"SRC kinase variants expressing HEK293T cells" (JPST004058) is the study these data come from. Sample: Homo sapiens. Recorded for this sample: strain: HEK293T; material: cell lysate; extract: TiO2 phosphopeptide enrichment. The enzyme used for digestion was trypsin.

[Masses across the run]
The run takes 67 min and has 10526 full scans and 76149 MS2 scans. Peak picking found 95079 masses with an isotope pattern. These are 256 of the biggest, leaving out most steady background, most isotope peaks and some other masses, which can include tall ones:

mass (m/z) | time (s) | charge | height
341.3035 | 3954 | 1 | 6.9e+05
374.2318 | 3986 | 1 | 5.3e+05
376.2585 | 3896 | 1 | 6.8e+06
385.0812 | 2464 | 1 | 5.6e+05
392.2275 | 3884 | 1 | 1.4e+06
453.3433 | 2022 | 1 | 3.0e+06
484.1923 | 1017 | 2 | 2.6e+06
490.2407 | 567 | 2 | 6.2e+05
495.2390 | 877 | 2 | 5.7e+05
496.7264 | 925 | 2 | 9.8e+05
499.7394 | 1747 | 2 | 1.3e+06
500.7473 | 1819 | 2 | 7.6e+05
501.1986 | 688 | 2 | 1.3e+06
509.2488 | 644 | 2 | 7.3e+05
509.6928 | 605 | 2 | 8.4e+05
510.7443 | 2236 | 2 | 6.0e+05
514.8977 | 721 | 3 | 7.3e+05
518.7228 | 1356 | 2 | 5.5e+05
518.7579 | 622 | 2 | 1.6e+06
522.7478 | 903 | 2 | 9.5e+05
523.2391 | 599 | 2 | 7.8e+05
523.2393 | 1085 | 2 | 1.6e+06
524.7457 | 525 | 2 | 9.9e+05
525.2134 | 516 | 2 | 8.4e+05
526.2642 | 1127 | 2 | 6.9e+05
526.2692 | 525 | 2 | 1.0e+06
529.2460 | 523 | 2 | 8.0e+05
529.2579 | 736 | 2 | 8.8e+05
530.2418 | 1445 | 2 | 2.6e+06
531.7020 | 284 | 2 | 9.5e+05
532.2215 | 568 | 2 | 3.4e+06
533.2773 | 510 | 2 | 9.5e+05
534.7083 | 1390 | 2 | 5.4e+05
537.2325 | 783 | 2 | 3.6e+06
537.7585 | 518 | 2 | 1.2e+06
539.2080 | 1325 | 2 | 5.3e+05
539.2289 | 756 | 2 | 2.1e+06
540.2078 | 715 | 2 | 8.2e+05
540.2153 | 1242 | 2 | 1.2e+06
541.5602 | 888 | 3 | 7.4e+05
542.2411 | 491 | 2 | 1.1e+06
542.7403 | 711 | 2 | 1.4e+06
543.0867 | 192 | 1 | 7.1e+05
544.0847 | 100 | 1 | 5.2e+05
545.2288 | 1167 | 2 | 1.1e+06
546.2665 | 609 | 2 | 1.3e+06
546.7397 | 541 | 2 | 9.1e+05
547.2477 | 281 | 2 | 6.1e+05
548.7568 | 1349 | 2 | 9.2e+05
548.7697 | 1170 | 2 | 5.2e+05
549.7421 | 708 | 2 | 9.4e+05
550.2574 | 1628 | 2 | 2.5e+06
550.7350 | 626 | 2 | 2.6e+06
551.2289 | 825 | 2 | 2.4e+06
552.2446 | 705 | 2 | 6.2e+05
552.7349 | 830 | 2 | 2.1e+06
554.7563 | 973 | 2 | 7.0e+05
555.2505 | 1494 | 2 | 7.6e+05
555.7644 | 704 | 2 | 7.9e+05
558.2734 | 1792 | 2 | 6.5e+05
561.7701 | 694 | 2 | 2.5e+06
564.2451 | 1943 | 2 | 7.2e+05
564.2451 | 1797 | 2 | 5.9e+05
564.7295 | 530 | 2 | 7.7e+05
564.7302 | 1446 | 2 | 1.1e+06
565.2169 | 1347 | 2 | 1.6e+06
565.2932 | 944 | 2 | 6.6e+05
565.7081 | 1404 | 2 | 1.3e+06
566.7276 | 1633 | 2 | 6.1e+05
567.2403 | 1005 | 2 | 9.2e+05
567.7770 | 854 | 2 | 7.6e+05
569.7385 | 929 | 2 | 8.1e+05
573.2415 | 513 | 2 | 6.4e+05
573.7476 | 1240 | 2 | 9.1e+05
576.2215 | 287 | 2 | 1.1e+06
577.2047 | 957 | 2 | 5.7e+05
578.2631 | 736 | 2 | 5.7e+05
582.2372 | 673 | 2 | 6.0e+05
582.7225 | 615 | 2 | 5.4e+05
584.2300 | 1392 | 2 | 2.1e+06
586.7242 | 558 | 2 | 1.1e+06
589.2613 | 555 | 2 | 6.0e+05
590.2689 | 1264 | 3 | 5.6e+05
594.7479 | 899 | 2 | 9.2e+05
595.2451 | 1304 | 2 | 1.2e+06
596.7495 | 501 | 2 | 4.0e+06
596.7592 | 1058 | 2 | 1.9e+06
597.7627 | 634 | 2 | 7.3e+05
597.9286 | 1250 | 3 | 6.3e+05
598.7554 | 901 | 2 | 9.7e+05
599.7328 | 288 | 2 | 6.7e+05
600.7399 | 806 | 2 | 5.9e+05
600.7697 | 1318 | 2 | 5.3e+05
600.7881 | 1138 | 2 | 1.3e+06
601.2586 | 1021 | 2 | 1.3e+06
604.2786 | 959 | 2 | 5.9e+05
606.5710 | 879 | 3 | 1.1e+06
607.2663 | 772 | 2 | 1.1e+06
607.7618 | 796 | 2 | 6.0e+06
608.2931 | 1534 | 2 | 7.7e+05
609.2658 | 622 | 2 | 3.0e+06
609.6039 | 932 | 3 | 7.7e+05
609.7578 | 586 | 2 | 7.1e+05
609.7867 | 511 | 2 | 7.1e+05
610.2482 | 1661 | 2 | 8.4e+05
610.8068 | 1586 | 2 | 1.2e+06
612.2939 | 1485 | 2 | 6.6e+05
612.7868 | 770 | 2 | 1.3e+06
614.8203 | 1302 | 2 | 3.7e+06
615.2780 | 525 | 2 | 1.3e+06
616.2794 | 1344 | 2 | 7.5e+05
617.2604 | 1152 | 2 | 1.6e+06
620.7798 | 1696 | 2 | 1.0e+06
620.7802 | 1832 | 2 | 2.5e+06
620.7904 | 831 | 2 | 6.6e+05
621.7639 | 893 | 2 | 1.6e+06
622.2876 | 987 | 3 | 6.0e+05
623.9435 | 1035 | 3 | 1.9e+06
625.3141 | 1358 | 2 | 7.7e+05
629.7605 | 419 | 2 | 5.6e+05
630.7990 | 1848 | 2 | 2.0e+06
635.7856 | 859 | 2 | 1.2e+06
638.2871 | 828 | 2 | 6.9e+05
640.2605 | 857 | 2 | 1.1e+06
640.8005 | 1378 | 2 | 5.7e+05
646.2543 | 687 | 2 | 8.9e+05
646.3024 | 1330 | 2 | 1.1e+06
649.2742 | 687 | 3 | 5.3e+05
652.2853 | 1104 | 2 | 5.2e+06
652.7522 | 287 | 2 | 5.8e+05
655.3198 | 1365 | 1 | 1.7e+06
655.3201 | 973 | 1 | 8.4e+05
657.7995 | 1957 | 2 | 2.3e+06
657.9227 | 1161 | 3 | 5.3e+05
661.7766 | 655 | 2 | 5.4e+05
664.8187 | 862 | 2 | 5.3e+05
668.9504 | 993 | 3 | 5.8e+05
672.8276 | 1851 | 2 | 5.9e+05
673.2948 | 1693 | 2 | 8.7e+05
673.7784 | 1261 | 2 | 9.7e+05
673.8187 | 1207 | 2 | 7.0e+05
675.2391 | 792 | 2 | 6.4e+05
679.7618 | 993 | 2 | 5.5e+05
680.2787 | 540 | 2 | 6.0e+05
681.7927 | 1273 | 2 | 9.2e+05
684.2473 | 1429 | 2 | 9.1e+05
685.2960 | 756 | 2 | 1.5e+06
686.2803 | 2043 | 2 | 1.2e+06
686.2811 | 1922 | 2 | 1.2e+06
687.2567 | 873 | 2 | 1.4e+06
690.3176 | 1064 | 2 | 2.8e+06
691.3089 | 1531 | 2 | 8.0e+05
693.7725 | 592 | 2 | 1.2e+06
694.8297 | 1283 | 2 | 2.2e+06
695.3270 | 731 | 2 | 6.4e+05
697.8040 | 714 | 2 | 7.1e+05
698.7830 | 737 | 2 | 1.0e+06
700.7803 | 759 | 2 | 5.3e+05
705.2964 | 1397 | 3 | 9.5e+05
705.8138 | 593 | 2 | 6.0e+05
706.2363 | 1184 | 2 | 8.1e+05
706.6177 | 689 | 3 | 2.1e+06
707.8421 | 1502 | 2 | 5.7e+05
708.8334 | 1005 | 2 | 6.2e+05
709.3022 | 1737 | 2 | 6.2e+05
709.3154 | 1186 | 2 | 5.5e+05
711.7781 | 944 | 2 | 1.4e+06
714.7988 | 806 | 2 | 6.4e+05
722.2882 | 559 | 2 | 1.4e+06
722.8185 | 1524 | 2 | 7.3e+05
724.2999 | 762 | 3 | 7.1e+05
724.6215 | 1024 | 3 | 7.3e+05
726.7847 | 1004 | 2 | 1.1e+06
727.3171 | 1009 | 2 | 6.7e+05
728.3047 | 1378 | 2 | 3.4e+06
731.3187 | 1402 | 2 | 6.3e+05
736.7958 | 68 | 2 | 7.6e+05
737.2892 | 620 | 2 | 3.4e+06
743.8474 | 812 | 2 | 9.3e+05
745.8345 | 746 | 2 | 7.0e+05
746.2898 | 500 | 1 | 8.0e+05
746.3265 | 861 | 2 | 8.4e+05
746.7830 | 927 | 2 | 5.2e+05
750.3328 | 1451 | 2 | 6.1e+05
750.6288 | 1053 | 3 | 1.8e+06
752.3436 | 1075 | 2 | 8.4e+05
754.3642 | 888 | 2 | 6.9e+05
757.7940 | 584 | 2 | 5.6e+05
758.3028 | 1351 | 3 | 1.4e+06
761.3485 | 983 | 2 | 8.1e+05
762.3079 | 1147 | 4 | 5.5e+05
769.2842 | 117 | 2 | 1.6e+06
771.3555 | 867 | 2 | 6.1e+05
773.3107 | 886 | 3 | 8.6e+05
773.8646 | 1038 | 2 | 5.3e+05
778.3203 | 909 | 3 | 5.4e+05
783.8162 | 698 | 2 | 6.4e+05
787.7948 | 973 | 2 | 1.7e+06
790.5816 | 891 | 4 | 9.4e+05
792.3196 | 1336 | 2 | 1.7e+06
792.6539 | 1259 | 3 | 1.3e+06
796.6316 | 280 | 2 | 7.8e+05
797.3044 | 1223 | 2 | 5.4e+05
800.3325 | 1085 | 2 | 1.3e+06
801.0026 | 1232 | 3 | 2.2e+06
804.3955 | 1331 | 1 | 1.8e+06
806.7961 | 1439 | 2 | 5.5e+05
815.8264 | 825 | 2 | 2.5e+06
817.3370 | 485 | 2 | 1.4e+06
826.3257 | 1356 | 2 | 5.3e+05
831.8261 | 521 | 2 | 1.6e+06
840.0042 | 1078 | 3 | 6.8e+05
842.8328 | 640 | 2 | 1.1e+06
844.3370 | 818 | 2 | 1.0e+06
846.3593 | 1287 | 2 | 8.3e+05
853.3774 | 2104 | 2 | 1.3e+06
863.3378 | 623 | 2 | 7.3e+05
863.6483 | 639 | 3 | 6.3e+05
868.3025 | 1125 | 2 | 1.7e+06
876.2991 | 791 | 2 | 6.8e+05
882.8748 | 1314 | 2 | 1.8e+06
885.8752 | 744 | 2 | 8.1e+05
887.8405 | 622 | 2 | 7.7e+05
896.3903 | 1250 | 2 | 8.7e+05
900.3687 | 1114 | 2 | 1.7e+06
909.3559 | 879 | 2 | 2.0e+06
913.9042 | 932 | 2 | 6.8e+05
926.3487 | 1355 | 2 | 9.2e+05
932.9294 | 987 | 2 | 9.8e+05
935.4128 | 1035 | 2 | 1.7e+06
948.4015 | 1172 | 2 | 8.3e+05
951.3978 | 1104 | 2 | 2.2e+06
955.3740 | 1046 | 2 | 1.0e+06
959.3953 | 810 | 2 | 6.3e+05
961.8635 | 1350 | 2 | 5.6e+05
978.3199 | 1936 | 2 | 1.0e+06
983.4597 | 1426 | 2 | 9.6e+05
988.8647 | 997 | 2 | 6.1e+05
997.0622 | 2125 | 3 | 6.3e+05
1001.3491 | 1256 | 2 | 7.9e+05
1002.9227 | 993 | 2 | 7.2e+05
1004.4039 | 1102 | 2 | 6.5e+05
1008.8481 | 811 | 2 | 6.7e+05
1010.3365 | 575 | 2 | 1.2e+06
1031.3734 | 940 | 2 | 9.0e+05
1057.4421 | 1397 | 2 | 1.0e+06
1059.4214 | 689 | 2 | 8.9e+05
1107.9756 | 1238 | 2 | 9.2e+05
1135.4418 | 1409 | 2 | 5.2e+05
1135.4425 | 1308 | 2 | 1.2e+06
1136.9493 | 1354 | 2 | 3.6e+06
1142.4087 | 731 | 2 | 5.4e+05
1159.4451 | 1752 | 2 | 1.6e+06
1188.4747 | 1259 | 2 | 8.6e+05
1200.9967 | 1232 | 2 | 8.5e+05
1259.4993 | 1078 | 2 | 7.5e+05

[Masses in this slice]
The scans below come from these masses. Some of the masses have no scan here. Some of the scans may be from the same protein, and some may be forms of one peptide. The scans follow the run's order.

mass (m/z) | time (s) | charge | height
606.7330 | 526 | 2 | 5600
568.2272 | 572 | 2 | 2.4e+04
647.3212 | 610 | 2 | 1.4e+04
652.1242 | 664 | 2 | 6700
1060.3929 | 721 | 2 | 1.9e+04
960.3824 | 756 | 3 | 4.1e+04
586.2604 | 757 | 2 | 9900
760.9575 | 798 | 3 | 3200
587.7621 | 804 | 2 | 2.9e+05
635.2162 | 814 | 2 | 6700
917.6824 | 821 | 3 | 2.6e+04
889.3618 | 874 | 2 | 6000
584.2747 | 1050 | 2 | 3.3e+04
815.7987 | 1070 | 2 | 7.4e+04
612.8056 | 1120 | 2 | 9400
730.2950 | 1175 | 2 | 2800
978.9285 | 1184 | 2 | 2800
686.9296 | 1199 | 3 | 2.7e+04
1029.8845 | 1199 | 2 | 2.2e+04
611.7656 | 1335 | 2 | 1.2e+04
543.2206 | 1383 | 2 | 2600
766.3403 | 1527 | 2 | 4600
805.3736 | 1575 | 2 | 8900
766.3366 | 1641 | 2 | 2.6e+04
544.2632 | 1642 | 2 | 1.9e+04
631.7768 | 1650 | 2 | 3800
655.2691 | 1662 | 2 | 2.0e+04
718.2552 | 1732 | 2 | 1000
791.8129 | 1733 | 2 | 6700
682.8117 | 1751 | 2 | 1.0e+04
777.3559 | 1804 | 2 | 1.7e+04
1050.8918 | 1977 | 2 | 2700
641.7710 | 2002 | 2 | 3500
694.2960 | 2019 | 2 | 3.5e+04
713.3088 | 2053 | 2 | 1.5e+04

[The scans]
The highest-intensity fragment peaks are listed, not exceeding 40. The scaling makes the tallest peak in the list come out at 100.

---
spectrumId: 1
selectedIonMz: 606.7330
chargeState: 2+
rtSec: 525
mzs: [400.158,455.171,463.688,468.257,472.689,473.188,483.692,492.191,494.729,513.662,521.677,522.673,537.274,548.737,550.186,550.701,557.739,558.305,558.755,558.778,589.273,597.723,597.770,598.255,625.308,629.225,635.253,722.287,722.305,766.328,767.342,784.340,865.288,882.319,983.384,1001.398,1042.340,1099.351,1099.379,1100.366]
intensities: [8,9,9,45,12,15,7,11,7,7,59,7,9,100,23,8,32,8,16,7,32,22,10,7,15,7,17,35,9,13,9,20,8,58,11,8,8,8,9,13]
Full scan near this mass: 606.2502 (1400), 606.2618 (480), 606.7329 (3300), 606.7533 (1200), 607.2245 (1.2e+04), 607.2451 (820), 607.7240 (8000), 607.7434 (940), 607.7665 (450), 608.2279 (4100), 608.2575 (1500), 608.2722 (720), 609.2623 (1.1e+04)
Best match: LGC(+57.02)C(+57.02)SS(+79.97)PHSK (0.98)
From: NEDD4-binding protein 1 (N4BP1, O75113)
Assigned peaks: y4 (468.26) | y5 (635.25) | y6 (722.29) | y7 (882.32) | y8 (1042.34) | y8^2 (521.68) | y9 (1099.38) | y9^2 (550.19) | y5-H3PO4 (537.27) | y7-H3PO4 (784.34) | y7-NH3 (865.29) | y8-H3PO4^2 (472.69) | y9-H3PO4 (1001.40) | precursor-H3PO4^2 (557.74) | precursor-H2O^2 (597.72)

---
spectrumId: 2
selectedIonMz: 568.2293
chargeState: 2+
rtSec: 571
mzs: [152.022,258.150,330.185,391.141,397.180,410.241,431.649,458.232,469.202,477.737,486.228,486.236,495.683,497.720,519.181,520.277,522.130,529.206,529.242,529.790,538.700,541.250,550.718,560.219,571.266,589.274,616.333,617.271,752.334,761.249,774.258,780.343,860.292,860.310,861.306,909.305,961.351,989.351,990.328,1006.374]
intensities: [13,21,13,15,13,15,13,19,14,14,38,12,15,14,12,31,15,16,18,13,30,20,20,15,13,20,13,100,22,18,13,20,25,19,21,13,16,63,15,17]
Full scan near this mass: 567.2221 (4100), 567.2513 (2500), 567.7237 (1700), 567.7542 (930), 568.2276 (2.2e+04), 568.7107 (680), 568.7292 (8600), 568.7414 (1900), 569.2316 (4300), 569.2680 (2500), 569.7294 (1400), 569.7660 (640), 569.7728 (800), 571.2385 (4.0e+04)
Best match: AREEMY(+79.97)EK (0.90)
From: Progesterone-induced-blocking factor 1 (PIBF1, Q8WXW3)
Assigned peaks: y3 (519.18) | b4 (486.23) | b5 (617.27) | b6 (860.31) | b7 (989.35) | y2-H2O (258.15) | y5-H2O (761.25) | b4-NH3 (469.20) | a4 (458.23) | a5 (589.27) | a7 (961.35)

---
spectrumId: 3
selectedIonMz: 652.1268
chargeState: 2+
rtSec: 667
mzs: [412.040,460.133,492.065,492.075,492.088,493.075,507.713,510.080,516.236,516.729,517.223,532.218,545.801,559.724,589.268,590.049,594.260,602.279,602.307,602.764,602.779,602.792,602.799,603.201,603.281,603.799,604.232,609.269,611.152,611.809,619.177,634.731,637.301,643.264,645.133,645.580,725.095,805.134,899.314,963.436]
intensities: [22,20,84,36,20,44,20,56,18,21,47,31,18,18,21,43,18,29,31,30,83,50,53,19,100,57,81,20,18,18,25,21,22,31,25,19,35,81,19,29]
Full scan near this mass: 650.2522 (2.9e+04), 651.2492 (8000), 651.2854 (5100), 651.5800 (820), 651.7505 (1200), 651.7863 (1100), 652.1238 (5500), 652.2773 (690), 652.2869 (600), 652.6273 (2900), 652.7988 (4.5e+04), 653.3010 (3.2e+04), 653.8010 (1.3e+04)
Best match: unknown

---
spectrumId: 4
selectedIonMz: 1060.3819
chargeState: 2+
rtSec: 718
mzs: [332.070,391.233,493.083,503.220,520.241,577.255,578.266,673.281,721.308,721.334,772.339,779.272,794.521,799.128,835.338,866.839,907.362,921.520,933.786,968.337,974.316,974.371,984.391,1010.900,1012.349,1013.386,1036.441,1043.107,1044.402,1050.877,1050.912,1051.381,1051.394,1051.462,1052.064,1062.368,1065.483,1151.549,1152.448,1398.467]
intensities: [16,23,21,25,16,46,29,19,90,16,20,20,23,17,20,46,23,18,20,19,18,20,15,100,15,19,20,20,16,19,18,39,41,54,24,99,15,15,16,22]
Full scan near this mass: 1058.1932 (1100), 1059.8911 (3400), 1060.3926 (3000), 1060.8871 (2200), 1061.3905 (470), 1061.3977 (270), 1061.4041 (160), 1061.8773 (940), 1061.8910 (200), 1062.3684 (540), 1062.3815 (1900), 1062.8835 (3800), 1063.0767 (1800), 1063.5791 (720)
Best match: no reliable match

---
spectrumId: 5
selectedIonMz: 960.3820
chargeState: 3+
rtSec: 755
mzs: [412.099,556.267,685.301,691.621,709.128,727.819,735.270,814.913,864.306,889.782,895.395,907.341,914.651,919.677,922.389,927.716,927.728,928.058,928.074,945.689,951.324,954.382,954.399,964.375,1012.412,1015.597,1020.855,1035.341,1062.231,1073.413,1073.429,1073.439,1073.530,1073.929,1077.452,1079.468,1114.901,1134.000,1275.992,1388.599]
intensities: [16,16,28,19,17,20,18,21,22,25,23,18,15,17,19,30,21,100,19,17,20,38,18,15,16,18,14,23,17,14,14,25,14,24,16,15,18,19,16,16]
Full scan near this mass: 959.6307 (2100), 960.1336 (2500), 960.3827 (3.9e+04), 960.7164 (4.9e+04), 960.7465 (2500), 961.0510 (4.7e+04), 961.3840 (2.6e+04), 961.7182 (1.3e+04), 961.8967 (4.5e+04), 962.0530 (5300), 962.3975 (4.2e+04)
Best match: KSDGAC(+57.02)DS(+79.97)PSSDKENS(+79.97)SQIAQDHQK (0.15) or KSDGAC(+57.02)DS(+79.97)PSSDKENSS(+79.97)QIAQDHQK (0.10) or KSDGAC(+57.02)DSPSS(+79.97)DKENS(+79.97)SQIAQDHQK (0.05) or KSDGAC(+57.02)DSPS(+79.97)SDKENS(+79.97)SQIAQDHQK (0.05)
From: Tyrosine-protein kinase BAZ1B (BAZ1B, Q9UIG0), if the peptide is right
Assigned peaks for the first candidate: y18^2 (1073.43) | b18^2 (1020.86) | b16-H3PO4^2 (864.31) | precursor-H3PO4^3 (927.72) | precursor-H2O^3 (954.38) | y18^2 13C (1073.93)

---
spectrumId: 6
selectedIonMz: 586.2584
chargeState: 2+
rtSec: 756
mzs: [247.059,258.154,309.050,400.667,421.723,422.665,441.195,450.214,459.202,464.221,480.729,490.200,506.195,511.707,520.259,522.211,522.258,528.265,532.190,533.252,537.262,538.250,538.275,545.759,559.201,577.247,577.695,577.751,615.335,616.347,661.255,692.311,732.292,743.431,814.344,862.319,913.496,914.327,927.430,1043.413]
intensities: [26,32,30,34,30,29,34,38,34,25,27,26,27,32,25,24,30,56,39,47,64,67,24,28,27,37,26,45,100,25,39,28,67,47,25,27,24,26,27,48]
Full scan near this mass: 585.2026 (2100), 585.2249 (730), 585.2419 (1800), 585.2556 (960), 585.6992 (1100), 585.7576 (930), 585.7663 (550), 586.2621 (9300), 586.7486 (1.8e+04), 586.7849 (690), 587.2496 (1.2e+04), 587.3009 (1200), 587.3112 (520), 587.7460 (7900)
Best match: KC(+57.02)ST(+79.97)PEEIK (0.70) or KC(+57.02)S(+79.97)TPEEIK (0.25)
From: Destrin (DSTN, P60981)
Assigned peaks for the first candidate: y5 (615.34) | y8 (1043.41) | y8^2 (522.21) | b4-H3PO4 (459.20) | b7-H3PO4 (814.34) | b8-H3PO4 (927.43) | b8-H3PO4^2 (464.22) | precursor-H3PO4^2 (537.26) | precursor-H2O^2 (577.25) | precursor-NH3^2 (577.75)

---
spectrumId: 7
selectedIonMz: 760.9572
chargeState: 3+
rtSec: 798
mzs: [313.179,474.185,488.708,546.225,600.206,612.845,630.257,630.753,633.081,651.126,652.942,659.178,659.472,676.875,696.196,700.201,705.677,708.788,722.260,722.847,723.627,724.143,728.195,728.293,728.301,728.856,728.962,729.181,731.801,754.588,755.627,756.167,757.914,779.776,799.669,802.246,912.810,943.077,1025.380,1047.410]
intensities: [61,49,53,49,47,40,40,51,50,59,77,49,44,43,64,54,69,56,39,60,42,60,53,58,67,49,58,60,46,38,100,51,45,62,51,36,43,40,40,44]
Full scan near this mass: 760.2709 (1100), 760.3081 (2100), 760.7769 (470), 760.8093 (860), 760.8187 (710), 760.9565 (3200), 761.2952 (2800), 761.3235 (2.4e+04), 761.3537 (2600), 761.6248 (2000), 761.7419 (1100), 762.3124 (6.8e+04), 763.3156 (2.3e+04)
Best match: TSGGDHAPDS(+79.97)PSGENS(+79.97)PAPQGR (0.30) or TS(+79.97)GGDHAPDS(+79.97)PSGENSPAPQGR (0.20) or TS(+79.97)GGDHAPDSPSGENS(+79.97)PAPQGR (0.15) or T(+79.97)SGGDHAPDSPSGENS(+79.97)PAPQGR (0.05)
From: Structure-specific endonuclease subunit MUS81 (MUS81, Q96NY9), if the peptide is right
Assigned peaks for the first candidate: y6^2 (313.18) | y13^2 (722.26) | y14^2 (779.78) | b18^2 (912.81) | b20^2 (1025.38) | y12-NH3^2 (630.26) | b12-H3PO4^2 (546.23) | precursor-H3PO4^3 (728.30) | y12-NH3^2 13C (630.75)

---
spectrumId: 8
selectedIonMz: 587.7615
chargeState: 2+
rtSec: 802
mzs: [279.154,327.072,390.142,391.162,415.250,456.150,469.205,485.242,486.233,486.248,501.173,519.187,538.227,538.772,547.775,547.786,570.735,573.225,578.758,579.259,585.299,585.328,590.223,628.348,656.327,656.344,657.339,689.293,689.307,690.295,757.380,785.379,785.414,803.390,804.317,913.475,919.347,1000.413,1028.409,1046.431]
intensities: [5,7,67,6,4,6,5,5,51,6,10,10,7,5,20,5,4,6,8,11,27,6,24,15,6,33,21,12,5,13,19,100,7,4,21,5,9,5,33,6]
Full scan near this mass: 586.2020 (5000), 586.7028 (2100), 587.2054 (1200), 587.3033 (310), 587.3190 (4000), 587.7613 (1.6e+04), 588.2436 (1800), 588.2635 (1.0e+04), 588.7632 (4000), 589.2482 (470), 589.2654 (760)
Best match: VRDDVAEY(+79.97)K (0.99)
From: Bystin (BYSL, Q13895)
Assigned peaks: y2 (390.14) | y3 (519.19) | y4 (590.22) | y5 (689.29) | y6 (804.32) | y7 (919.35) | y8^2 (538.23) | b4 (486.23) | b5 (585.30) | b6 (656.34) | b7 (785.38) | b8 (1028.41) | y3-H2O (501.17) | b4-NH3 (469.21) | a7 (757.38) | a8 (1000.41) | precursor-H3PO4^2 (538.77) | precursor-H2O^2 (578.76) | precursor-H2O^2 13C (579.26)

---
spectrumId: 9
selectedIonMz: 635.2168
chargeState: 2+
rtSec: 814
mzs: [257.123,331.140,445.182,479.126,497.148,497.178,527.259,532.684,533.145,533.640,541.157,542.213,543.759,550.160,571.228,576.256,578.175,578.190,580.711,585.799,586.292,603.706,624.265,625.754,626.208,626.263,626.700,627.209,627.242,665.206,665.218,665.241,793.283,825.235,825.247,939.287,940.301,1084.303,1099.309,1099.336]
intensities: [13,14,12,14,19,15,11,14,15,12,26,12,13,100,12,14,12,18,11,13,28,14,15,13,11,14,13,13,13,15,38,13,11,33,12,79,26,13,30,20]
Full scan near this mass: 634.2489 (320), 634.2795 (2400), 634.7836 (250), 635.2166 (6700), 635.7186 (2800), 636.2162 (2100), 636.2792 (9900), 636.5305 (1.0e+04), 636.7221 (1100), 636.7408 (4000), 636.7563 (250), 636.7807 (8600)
Best match: GIC(+57.02)NC(+57.02)SY(+79.97)C(+57.02)R (0.99)
From: Cell division cycle-associated 7-like protein (CDCA7L, Q96GN5)
Assigned peaks: y3 (578.18) | y4 (665.21) | y5 (825.25) | y6 (939.29) | y7 (1099.31) | y7^2 (550.16) | b3 (331.14) | b4 (445.18) | y7-H2O^2 (541.16) | precursor-H2O^2 (626.21) | precursor-NH3^2 (626.70)

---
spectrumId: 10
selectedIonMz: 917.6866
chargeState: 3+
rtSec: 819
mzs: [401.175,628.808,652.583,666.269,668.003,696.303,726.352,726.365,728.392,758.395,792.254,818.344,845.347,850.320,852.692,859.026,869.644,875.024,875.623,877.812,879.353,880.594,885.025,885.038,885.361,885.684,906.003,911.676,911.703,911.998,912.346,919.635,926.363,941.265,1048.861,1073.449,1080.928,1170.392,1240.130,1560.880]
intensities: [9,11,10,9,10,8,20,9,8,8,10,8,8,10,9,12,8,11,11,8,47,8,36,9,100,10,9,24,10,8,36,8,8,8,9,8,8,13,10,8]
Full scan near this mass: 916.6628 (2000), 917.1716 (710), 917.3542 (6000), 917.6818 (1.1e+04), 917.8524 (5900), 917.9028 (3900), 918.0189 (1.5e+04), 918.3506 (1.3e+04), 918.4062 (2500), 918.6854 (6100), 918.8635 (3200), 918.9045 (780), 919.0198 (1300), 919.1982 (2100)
Best match: SDGAC(+57.02)DS(+79.97)PSSDKENSS(+79.97)QIAQDHQK (0.10) or S(+79.97)DGAC(+57.02)DS(+79.97)PSSDKENSSQIAQDHQK (0.10) or S(+79.97)DGAC(+57.02)DSPSSDKENSS(+79.97)QIAQDHQK (0.05) or SDGAC(+57.02)DS(+79.97)PSSDKENS(+79.97)SQIAQDHQK (0.05)
From: Tyrosine-protein kinase BAZ1B (BAZ1B, Q9UIG0), if the peptide is right
Assigned peaks for the first candidate: y6 (726.35) | y18^2 (1073.45) | y22^3 (850.32) | b19^2 (1048.86) | b21^2 (1170.39) | precursor-H3PO4^3 (885.03) | precursor-H2O^3 (911.68) | precursor-NH3^3 (912.00) | precursor-H3PO4^3 13C (885.36)

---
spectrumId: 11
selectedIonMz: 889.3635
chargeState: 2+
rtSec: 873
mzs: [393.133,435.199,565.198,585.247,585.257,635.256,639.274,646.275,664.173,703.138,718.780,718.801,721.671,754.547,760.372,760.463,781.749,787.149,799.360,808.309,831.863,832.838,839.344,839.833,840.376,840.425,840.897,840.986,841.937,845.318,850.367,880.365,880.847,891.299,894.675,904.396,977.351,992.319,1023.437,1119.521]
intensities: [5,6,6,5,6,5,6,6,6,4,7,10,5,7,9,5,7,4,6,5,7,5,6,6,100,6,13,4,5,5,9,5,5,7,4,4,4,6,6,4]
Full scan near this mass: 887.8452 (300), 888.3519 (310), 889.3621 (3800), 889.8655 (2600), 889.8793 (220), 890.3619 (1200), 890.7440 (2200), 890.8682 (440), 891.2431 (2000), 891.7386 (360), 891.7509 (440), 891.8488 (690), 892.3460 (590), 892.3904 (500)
Best match: (+42.01)-ANDSGGPGGPSPS(+79.97)ERDR (0.45) or (+42.01)-ANDSGGPGGPS(+79.97)PSERDR (0.45)
From: Egl nine homolog 1 (EGLN1, Q9GZT9)
Assigned peaks for the first candidate: y6 (839.34) | y8 (1023.44) | y12^2 (646.28) | y16^2 (832.84) | precursor-H3PO4^2 (840.38) | precursor-H2O^2 (880.37) | precursor-NH3^2 (880.85)

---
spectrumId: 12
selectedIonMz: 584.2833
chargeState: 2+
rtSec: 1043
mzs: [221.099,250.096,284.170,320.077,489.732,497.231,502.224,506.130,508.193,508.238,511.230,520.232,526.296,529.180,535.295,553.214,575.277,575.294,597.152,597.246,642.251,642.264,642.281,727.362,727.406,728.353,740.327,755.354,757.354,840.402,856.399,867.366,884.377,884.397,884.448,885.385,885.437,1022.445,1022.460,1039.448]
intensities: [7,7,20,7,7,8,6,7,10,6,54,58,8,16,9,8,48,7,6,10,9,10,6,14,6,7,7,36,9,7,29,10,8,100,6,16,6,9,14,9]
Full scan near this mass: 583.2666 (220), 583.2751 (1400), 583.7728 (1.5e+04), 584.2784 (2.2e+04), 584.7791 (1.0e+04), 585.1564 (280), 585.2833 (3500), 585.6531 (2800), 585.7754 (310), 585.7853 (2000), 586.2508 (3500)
Best match: RY(+79.97)ELLEHK (0.99)
From: Tyrosine-protein kinase BAZ1B (BAZ1B, Q9UIG0)
Assigned peaks: y2 (284.17) | y4 (526.30) | b3 (529.18) | b4 (642.26) | b5 (755.35) | b6 (884.40) | b7^2 (511.23) | y7-H2O^2 (497.23) | b6-NH3 (867.37) | b7-H2O^2 (502.22) | a6 (856.40) | precursor-H3PO4^2 (535.30) | precursor-H2O^2 (575.28)

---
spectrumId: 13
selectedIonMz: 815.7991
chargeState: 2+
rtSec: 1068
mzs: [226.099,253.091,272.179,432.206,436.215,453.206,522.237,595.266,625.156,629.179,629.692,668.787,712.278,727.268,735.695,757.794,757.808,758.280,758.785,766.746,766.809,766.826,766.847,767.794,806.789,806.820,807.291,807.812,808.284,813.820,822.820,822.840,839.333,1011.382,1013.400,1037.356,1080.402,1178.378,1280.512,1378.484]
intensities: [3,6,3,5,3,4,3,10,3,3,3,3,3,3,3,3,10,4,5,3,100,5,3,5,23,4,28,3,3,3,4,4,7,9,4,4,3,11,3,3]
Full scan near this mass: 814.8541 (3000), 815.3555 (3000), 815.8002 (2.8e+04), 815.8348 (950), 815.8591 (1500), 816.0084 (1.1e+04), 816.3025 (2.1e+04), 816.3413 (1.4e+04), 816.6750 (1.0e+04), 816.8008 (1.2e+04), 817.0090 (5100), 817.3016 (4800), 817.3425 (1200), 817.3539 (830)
Best match: DHTVS(+79.97)GDEDYC(+57.02)PR (0.99)
From: Tyrosine-protein kinase BAZ1B (BAZ1B, Q9UIG0)
Assigned peaks: y3 (432.21) | y4 (595.27) | y6 (839.33) | y8 (1011.38) | y9 (1178.38) | y11 (1378.48) | y12^2 (758.28) | b2 (253.09) | b4 (453.21) | y9-H3PO4 (1080.40) | y11-H3PO4 (1280.51) | b5-H3PO4 (522.24) | precursor-H3PO4^2 (766.81) | precursor-H2O^2 (806.79) | precursor-NH3^2 (807.29) | y12^2 13C (758.79)

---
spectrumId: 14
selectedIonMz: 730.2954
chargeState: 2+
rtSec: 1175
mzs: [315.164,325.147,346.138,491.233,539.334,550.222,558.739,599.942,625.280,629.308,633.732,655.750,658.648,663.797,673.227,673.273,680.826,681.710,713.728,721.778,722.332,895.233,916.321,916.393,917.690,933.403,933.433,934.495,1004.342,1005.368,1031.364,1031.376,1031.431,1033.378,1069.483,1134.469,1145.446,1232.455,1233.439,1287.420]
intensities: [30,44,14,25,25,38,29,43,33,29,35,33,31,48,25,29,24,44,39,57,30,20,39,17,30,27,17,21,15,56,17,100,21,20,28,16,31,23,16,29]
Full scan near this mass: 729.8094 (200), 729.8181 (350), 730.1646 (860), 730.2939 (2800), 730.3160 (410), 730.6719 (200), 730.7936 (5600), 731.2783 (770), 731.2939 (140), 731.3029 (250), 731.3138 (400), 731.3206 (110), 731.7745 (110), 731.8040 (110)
Best match: NLSNPEMTS(+79.97)GSDK (0.45) or NLSNPEMTSGS(+79.97)DK (0.30) or NLSNPEMT(+79.97)SGSDK (0.20)
From: NF-kappa-B-repressing factor (NKRF, O15226)
Assigned peaks for the first candidate: y9 (1031.38) | y11 (1232.46) | y12^2 (673.27) | b3 (315.16) | y8-H2O (916.32) | y9-H3PO4 (933.40) | y11-H3PO4 (1134.47) | precursor-NH3^2 (721.78)

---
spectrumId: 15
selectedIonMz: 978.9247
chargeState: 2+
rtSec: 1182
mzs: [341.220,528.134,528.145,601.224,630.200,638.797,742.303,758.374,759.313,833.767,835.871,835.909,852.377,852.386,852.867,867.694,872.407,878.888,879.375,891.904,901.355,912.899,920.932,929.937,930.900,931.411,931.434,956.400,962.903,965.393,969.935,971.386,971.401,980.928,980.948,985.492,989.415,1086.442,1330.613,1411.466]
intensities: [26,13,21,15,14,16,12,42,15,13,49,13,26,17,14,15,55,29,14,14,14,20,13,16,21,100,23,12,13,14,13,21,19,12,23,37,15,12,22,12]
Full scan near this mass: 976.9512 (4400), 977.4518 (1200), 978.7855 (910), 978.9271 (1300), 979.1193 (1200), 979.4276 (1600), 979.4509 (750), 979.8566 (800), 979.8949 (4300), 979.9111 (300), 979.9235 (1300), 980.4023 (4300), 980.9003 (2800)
Best match: AESPESSAIESTQST(+79.97)PQK (0.25) or AESPESSAIESTQS(+79.97)TPQK (0.15) or AESPESSAIES(+79.97)TQSTPQK (0.15)
From: Sister chromatid cohesion protein PDS5 homolog B (PDS5B, Q9NTI5), if the peptide is right
Assigned peaks for the first candidate: y8 (956.40) | y16^2 (878.89) | b8 (759.31) | b9 (872.41) | precursor-H3PO4^2 (929.94) | precursor-H2O^2 (969.94)

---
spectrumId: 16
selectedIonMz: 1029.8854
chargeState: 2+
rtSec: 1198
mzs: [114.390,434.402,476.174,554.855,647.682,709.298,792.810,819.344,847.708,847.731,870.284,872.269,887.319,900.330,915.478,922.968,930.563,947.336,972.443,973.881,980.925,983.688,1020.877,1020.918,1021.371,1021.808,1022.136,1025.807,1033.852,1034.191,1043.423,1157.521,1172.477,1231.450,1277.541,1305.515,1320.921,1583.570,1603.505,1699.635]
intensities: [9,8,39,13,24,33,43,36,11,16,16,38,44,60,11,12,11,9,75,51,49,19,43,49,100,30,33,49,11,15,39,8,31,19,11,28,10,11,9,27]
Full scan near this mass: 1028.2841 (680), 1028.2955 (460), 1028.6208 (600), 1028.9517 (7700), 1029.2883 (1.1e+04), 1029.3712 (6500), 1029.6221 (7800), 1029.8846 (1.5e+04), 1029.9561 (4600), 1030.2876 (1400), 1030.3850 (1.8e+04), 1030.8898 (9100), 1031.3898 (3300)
Best match: C(+57.02)VTDPAY(+79.97)EDVNNC(+57.02)HER (0.90)
From: Pre-mRNA-splicing factor SYF1 (XAB2, Q9HCS7)
Assigned peaks: y8 (1043.42) | y9 (1172.48) | y12 (1583.57) | y14^2 (900.33) | b4 (476.17) | precursor-H2O^2 (1020.88) | precursor-NH3^2 (1021.37)

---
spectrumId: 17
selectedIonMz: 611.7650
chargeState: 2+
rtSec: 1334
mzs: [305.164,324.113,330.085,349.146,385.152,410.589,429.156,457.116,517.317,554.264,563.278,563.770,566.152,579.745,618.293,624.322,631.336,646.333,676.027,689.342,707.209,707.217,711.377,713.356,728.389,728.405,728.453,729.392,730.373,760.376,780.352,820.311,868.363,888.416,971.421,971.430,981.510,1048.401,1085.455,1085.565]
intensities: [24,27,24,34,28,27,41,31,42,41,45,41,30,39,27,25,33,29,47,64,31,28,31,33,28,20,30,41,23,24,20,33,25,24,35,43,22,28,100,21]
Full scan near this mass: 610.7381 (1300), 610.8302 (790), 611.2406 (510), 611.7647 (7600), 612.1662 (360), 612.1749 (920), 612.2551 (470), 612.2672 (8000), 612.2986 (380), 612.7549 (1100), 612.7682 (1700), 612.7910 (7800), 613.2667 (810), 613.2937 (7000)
Best match: HNY(+79.97)PDLVER (0.99)
From: Opioid growth factor receptor (OGFR, Q9NZT2)
Assigned peaks: y5 (631.34) | y6 (728.39) | y7 (971.42) | y8 (1085.46) | b5 (707.22) | b6 (820.31) | b8 (1048.40) | y6-NH3 (711.38)

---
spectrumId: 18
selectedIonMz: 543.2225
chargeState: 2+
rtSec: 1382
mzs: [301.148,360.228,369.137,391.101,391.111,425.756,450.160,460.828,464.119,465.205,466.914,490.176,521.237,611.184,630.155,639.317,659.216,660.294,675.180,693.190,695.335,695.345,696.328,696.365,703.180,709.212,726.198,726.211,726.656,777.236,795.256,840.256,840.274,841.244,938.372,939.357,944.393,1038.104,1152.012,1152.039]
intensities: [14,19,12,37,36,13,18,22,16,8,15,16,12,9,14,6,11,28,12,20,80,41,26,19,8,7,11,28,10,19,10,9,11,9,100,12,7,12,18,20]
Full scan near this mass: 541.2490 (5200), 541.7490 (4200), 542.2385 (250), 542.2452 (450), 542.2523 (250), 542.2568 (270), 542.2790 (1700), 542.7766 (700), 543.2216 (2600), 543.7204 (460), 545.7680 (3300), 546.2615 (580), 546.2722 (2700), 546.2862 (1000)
Best match: FY(+79.97)GYDNVK (0.99)
From: Cell division cycle-associated 7-like protein (CDCA7L, Q96GN5)
Assigned peaks: y3 (360.23) | y6 (695.34) | y7 (938.37) | b2 (391.10) | b4 (611.18) | b5 (726.21) | b6 (840.26) | int GYDN (450.16) | int Y(+79.97)GY (464.12)

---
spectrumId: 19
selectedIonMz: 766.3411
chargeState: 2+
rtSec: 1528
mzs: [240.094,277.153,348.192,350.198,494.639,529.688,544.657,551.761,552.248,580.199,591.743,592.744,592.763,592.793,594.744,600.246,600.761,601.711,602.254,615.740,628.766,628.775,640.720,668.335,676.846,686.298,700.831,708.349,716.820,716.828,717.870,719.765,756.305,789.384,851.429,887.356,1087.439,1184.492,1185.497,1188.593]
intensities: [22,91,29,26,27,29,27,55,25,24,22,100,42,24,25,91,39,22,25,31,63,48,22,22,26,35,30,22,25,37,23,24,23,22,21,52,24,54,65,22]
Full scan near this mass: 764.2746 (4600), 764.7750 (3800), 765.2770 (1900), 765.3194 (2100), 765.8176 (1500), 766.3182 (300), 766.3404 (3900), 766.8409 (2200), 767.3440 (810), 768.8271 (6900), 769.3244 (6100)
Best match: IYAPEAPY(+79.97)TSPDK (0.45) or IYAPEAPYTS(+79.97)PDK (0.40)
From: Sister chromatid cohesion protein PDS5 homolog B (PDS5B, Q9NTI5)
Assigned peaks for the first candidate: y7 (887.36) | y9 (1087.44) | y10 (1184.49) | y10^2 (592.74) | b2 (277.15) | b3 (348.19) | y10 13C (1185.50)

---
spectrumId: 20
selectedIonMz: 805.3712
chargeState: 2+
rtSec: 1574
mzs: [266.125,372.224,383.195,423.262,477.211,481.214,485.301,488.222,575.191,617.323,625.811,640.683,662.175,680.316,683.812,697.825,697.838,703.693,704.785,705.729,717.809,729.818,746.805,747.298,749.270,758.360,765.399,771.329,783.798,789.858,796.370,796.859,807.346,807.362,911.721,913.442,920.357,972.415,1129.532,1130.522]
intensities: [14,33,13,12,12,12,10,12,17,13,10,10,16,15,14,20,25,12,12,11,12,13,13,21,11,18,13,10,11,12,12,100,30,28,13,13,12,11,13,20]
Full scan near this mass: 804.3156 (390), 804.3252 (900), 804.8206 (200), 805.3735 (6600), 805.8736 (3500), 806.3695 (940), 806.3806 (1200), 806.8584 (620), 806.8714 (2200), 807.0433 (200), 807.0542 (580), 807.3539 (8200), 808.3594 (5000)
Best match: TNHQGIY(+79.97)VLQDNK (0.90)
From: Trafficking protein particle complex subunit 6B (TRAPPC6B, Q86SZ2)
Assigned peaks: y5 (617.32) | y9 (1129.53) | y11^2 (697.83) | b4 (481.21) | precursor-H2O^2 (796.37) | precursor-NH3^2 (796.86)

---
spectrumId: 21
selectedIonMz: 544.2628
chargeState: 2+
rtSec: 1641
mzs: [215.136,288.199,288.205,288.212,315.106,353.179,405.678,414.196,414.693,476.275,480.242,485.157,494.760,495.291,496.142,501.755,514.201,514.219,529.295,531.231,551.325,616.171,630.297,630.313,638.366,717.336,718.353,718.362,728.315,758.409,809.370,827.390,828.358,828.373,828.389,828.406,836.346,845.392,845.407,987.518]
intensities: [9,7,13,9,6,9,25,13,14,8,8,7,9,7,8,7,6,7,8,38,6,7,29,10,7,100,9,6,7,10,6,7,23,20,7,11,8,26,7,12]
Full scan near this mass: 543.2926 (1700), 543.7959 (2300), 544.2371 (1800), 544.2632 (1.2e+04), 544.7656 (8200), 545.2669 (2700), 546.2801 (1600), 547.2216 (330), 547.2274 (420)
Best match: EIQSVY(+79.97)IR (0.99)
From: Pygopus homolog 2 (PYGO2, Q9BRQ0)
Assigned peaks: y2 (288.21) | y3 (531.23) | y4 (630.30) | y5 (717.34) | y6 (845.39) | y3-NH3 (514.20) | y6-H2O (827.39) | y6-NH3 (828.36) | y6-H2O^2 (414.20) | y6-NH3^2 (414.69) | b3-H2O (353.18) | a2 (215.14) | y6-H2O 13C (828.39)

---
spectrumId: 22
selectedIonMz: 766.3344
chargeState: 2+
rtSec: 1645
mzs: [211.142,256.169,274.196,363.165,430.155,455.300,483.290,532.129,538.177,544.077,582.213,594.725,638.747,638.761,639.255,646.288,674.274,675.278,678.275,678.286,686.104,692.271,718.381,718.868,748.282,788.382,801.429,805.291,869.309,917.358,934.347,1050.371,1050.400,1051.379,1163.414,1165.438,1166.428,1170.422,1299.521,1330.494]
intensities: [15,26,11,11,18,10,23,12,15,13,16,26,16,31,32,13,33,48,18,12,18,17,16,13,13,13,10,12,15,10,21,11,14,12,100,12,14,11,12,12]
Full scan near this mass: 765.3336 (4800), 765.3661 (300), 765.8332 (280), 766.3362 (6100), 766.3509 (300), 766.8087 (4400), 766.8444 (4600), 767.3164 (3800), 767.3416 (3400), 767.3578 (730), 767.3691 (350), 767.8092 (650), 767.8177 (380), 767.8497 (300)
Best match: ALAINDEC(+57.02)Y(+79.97)QVR (0.99)
From: Sister chromatid cohesion protein PDS5 homolog B (PDS5B, Q9NTI5)
Assigned peaks: y5 (805.29) | y6 (934.35) | y8 (1163.41) | y8^2 (582.21) | y9^2 (638.76) | y10^2 (674.27) | b3 (256.17) | b5 (483.29) | y10-NH3 (1330.49) | a5 (455.30) | int C(+57.02)Y(+79.97)Q (532.13)

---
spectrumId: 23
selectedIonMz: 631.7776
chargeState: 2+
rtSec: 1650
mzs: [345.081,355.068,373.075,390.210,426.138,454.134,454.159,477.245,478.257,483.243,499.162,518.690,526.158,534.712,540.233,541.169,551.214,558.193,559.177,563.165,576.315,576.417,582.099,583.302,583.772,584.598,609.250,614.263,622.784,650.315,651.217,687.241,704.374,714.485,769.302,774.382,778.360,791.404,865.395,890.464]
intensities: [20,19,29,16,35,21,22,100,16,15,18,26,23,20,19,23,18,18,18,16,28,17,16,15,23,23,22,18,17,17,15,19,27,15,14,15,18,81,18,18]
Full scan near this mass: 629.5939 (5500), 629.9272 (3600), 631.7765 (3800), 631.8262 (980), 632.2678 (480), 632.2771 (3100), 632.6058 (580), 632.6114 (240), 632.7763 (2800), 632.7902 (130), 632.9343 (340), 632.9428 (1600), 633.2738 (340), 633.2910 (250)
Best match: EY(+79.97)VSQVSWGK (0.99)
From: Coiled-coil domain-containing protein 8 (CCDC8, Q9H0W5)
Assigned peaks: y3 (390.21) | y4 (477.25) | y5 (576.32) | y6 (704.37) | y7 (791.40) | y8 (890.46) | b2 (373.08) | b4 (559.18) | b5 (687.24) | y7-NH3 (774.38) | b2-H2O (355.07) | b3-H2O (454.13) | b4-H2O (541.17) | a2 (345.08) | int Y(+79.97)VSQ (558.19)

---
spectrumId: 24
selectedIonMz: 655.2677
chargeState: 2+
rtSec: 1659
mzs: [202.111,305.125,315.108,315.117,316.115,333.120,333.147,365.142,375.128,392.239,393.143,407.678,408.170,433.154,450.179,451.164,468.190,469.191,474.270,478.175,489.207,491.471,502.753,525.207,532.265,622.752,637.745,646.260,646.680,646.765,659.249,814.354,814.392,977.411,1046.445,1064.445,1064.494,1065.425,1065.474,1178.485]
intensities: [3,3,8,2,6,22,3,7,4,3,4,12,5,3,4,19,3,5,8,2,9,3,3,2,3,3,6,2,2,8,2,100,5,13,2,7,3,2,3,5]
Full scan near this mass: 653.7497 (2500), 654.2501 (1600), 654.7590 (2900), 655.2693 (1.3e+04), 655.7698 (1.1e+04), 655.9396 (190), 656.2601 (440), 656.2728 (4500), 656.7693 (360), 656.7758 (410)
Best match: MNSYPY(+79.97)LADR (0.99)
From: RNA-binding protein 7 (RBM7, Q9Y580)
Assigned peaks: y4 (474.27) | y6 (814.35) | y6^2 (407.68) | y7 (977.41) | y7^2 (489.21) | y8 (1064.45) | y9 (1178.49) | b3 (333.12) | y8-H2O (1046.45) | b3-H2O (315.11) | b4-H2O (478.18) | a3 (305.13) | precursor-H2O^2 (646.26) | precursor-NH3^2 (646.77) | int NSY (365.14) | int PY(+79.97)LA (525.21)

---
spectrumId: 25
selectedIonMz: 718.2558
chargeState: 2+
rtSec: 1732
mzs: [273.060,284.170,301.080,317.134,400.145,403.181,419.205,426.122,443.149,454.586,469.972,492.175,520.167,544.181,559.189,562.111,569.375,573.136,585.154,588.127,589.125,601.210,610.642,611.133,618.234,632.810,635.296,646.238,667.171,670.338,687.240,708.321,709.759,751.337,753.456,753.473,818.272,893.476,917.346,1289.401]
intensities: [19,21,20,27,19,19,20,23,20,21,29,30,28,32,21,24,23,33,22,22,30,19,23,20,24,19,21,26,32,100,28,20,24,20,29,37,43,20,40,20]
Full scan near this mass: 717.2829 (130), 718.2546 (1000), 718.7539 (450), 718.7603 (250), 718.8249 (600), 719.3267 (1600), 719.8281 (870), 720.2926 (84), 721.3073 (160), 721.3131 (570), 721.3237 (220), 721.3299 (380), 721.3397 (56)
Best match: GY(+79.97)AFVMY(+79.97)C(+57.02)HK (0.99)
From: RNA-binding protein 47 (RBM47, A0AV96)
Assigned peaks: y2 (284.17) | y4 (687.24) | y5 (818.27) | y6 (917.35) | b5 (618.23) | b9 (1289.40) | a2 (273.06)

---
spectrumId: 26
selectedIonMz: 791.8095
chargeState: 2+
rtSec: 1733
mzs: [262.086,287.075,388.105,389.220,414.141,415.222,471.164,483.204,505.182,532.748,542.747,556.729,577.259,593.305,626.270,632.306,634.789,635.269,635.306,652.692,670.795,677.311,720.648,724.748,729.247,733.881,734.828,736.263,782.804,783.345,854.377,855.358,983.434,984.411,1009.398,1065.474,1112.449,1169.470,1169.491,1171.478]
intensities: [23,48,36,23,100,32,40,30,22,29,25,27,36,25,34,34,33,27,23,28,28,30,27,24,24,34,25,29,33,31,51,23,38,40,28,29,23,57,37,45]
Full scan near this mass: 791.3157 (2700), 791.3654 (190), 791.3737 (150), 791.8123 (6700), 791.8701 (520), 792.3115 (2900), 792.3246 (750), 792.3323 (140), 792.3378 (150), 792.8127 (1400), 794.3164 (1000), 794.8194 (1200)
Best match: Y(+79.97)AVGEEC(+57.02)DFEVGK (0.90)
From: Tyrosine-protein kinase BAZ1B (BAZ1B, Q9UIG0)
Assigned peaks: y7 (854.38) | y9 (1112.45) | y9^2 (556.73) | y10 (1169.47) | y11^2 (634.79) | b3 (414.14) | b4 (471.16) | b6 (729.25) | y4-NH3 (415.22) | y6-NH3 (677.31) | y8-H2O^2 (483.20) | y11-NH3^2 (626.27) | a2 (287.08) | precursor-H2O^2 (782.80)

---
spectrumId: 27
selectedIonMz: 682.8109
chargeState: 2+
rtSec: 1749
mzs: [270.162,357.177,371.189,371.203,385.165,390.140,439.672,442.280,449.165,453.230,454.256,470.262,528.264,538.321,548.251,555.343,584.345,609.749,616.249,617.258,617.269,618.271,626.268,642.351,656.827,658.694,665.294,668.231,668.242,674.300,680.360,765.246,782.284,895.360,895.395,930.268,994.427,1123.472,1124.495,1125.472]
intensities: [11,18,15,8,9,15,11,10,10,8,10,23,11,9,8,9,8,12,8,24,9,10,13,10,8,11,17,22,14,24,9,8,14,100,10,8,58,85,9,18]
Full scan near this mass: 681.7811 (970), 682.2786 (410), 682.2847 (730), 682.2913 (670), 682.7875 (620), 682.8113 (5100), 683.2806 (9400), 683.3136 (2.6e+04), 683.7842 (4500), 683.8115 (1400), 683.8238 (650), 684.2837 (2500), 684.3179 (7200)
Best match: LQEVLNDYY(+79.97)K (0.75) or LQEVLNDY(+79.97)YK (0.25)
From: Protein LTV1 homolog (LTV1, Q96GA3)
Assigned peaks for the first candidate: y2 (390.14) | y4 (668.23) | y5 (782.28) | y6 (895.36) | y7 (994.43) | y8 (1123.47) | y9^2 (626.27) | b3 (371.19) | b4 (470.26) | y5-NH3 (765.25) | y6-NH3^2 (439.67) | y9-H2O^2 (617.26) | b4-NH3 (453.23) | b6-NH3 (680.36) | precursor-NH3^2 (674.30) | int QEV (357.18)

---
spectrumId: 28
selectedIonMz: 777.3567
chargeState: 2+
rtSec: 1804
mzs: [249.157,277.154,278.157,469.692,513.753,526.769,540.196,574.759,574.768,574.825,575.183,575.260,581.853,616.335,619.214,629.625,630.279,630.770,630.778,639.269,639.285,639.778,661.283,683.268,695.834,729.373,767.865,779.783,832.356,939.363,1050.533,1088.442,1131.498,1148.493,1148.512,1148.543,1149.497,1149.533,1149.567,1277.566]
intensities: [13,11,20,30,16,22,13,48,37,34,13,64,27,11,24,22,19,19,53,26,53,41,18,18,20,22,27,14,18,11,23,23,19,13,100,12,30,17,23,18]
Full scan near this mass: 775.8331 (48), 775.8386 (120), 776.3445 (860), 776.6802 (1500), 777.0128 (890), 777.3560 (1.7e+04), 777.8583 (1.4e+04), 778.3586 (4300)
Best match: YLEPLY(+79.97)NDYRK (0.70) or YLEPLYNDY(+79.97)RK (0.30)
From: Pre-mRNA-splicing factor 38A (PRPF38A, Q8NAV1)
Assigned peaks for the first candidate: y6^2 (469.69) | y8 (1148.51) | y8^2 (574.76) | y9 (1277.57) | y9^2 (639.29) | y10^2 (695.83) | b2 (277.15) | b5 (616.34) | b8 (1088.44) | y8-NH3 (1131.50) | y9-H2O^2 (630.28) | y9-NH3^2 (630.77) | a2 (249.16)

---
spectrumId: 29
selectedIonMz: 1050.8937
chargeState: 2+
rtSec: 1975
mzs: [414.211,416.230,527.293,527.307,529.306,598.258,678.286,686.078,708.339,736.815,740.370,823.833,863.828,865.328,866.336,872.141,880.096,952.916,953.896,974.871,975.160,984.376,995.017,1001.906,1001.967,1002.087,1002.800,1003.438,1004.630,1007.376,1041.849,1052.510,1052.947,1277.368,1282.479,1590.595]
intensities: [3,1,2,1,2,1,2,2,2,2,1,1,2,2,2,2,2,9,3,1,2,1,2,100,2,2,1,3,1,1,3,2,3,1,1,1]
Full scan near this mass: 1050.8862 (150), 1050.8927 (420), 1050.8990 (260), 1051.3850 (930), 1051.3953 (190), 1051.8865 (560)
Best match: no reliable match

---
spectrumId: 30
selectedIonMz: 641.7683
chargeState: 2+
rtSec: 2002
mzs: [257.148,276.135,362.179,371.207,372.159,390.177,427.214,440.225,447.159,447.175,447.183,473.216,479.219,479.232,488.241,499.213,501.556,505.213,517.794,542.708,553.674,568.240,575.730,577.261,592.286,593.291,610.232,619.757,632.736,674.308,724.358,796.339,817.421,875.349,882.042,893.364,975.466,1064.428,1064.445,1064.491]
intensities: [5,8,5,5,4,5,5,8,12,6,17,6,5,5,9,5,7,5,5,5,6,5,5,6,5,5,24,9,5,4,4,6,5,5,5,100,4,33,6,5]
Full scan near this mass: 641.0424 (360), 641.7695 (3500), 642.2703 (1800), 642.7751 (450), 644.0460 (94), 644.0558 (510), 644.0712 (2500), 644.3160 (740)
Best match: FAGNPWYY(+79.97)GK (0.90) or FAGNPWY(+79.97)YGK (0.05)
From: SH2/SH3 adapter protein NCK1 (NCK1, P16333)
Assigned peaks for the first candidate: y3 (447.16) | y4 (610.23) | y6 (893.36) | y6^2 (447.18) | y8 (1064.43) | y9^2 (568.24) | b3 (276.14) | b4 (390.18)

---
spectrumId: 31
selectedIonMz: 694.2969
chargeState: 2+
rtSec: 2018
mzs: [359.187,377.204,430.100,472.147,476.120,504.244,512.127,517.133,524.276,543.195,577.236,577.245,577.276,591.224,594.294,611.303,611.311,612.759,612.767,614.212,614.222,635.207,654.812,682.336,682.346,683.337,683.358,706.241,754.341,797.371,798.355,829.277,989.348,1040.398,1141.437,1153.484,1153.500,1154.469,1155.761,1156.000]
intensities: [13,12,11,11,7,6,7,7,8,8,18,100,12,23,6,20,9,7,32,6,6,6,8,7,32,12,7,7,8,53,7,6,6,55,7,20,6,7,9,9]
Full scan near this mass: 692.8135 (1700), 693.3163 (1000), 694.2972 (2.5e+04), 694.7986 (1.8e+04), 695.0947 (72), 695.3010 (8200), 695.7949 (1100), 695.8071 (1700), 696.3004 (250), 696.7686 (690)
Best match: YALY(+79.97)DASFETK (0.99)
From: Destrin (DSTN, P60981)
Assigned peaks: y3 (377.20) | y4 (524.28) | y5 (611.30) | y6 (682.34) | y7 (797.37) | y8 (1040.40) | y9 (1153.48) | y9^2 (577.25) | y10^2 (612.76) | b4 (591.22) | b5 (706.24) | y3-H2O (359.19) | int Y(+79.97)DA (430.10) | int LY(+79.97)D (472.15) | int Y(+79.97)DAS (517.13)

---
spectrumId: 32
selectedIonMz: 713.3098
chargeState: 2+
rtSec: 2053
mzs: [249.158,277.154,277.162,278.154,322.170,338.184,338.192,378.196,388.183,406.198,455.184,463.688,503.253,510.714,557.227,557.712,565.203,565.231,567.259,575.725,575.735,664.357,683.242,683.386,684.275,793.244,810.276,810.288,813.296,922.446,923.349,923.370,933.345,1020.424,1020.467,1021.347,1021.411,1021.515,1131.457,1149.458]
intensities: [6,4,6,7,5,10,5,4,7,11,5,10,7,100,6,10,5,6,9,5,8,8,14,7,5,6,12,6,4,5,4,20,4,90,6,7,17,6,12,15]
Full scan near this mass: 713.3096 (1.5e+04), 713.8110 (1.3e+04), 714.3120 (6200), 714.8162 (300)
Best match: YLEPLY(+79.97)NDYR (0.98)
From: Pre-mRNA-splicing factor 38A (PRPF38A, Q8NAV1)
Assigned peaks: y2 (338.18) | y4 (567.26) | y5 (810.28) | y6 (923.37) | y7 (1020.42) | y7^2 (510.71) | y8 (1149.46) | b2 (277.15) | b3 (406.20) | b4 (503.25) | y5-NH3 (793.24) | y8-H2O (1131.46) | b3-H2O (388.18) | a2 (249.16) | a3 (378.20) | int PLY(+79.97)ND (683.24)

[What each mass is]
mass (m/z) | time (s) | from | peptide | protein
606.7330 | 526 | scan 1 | LGC(+57.02)C(+57.02)SS(+79.97)PHSK | N4BP1
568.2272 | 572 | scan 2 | AREEMY(+79.97)EK | PIBF1
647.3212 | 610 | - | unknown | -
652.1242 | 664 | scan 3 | unknown | -
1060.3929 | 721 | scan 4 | unknown | -
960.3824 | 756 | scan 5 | KSDGAC(+57.02)DS(+79.97)PSSDKENS(+79.97)SQIAQDHQK (only a guess) | BAZ1B, if the peptide is right
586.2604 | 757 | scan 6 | KC(+57.02)ST(+79.97)PEEIK (site uncertain) | DSTN
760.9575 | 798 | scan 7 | TSGGDHAPDS(+79.97)PSGENS(+79.97)PAPQGR (only a guess) | MUS81, if the peptide is right
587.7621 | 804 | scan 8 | VRDDVAEY(+79.97)K | BYSL
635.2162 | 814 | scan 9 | GIC(+57.02)NC(+57.02)SY(+79.97)C(+57.02)R | CDCA7L
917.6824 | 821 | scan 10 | SDGAC(+57.02)DS(+79.97)PSSDKENSS(+79.97)QIAQDHQK (only a guess) | BAZ1B, if the peptide is right
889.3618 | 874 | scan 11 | (+42.01)-ANDSGGPGGPSPS(+79.97)ERDR (site uncertain) | EGLN1
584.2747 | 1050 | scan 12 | RY(+79.97)ELLEHK | BAZ1B
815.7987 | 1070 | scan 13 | DHTVS(+79.97)GDEDYC(+57.02)PR | BAZ1B
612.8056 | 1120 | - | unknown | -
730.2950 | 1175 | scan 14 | NLSNPEMTS(+79.97)GSDK (site uncertain) | NKRF
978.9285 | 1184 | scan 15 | AESPESSAIESTQST(+79.97)PQK (only a guess) | PDS5B, if the peptide is right
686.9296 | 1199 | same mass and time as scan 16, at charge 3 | C(+57.02)VTDPAY(+79.97)EDVNNC(+57.02)HER | XAB2
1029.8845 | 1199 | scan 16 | C(+57.02)VTDPAY(+79.97)EDVNNC(+57.02)HER | XAB2
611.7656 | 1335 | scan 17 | HNY(+79.97)PDLVER | OGFR
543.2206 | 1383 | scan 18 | FY(+79.97)GYDNVK | CDCA7L
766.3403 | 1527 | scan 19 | IYAPEAPY(+79.97)TSPDK (site uncertain) | PDS5B
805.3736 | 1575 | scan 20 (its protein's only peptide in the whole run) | TNHQGIY(+79.97)VLQDNK | TRAPPC6B (rests on one peptide)
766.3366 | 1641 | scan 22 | ALAINDEC(+57.02)Y(+79.97)QVR | PDS5B
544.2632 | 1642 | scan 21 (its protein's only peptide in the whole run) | EIQSVY(+79.97)IR | PYGO2 (rests on one peptide)
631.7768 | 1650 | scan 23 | EY(+79.97)VSQVSWGK | CCDC8
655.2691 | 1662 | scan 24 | MNSYPY(+79.97)LADR | RBM7
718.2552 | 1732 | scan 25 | GY(+79.97)AFVMY(+79.97)C(+57.02)HK | RBM47
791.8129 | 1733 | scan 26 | Y(+79.97)AVGEEC(+57.02)DFEVGK | BAZ1B
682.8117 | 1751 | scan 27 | LQEVLNDYY(+79.97)K (site uncertain) | LTV1
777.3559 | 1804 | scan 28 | YLEPLY(+79.97)NDYRK (site uncertain) | PRPF38A
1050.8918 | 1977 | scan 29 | unknown | -
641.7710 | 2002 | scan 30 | FAGNPWYY(+79.97)GK (site uncertain) | NCK1
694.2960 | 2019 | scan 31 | YALY(+79.97)DASFETK | DSTN
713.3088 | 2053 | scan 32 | YLEPLY(+79.97)NDYR | PRPF38A

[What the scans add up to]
- Scans 6 and 31: 2 peptides of Destrin (DSTN, P60981). These scans cover residues 22-30 and 82-92 of its 165 residues.
- Scans 9 and 18: 2 peptides of Cell division cycle-associated 7-like protein (CDCA7L, Q96GN5). These scans cover residues 408-416 and 433-440 of its 454 residues.
- Scans 12, 13 and 26: 3 peptides of Tyrosine-protein kinase BAZ1B (BAZ1B, Q9UIG0). These scans cover residues 114-126, 525-532 and 943-955 of its 1483 residues. Scans 5 and 10 may belong here too.
- Scans 19 and 22: 2 peptides of Sister chromatid cohesion protein PDS5 homolog B (PDS5B, Q9NTI5). These scans cover residues 90-102 and 908-919 of its 1447 residues. Scan 15 may belong here too.
- Scans 28 and 32: 2 peptides of Pre-mRNA-splicing factor 38A (PRPF38A, Q8NAV1). These scans cover residues 119-129 of its 312 residues.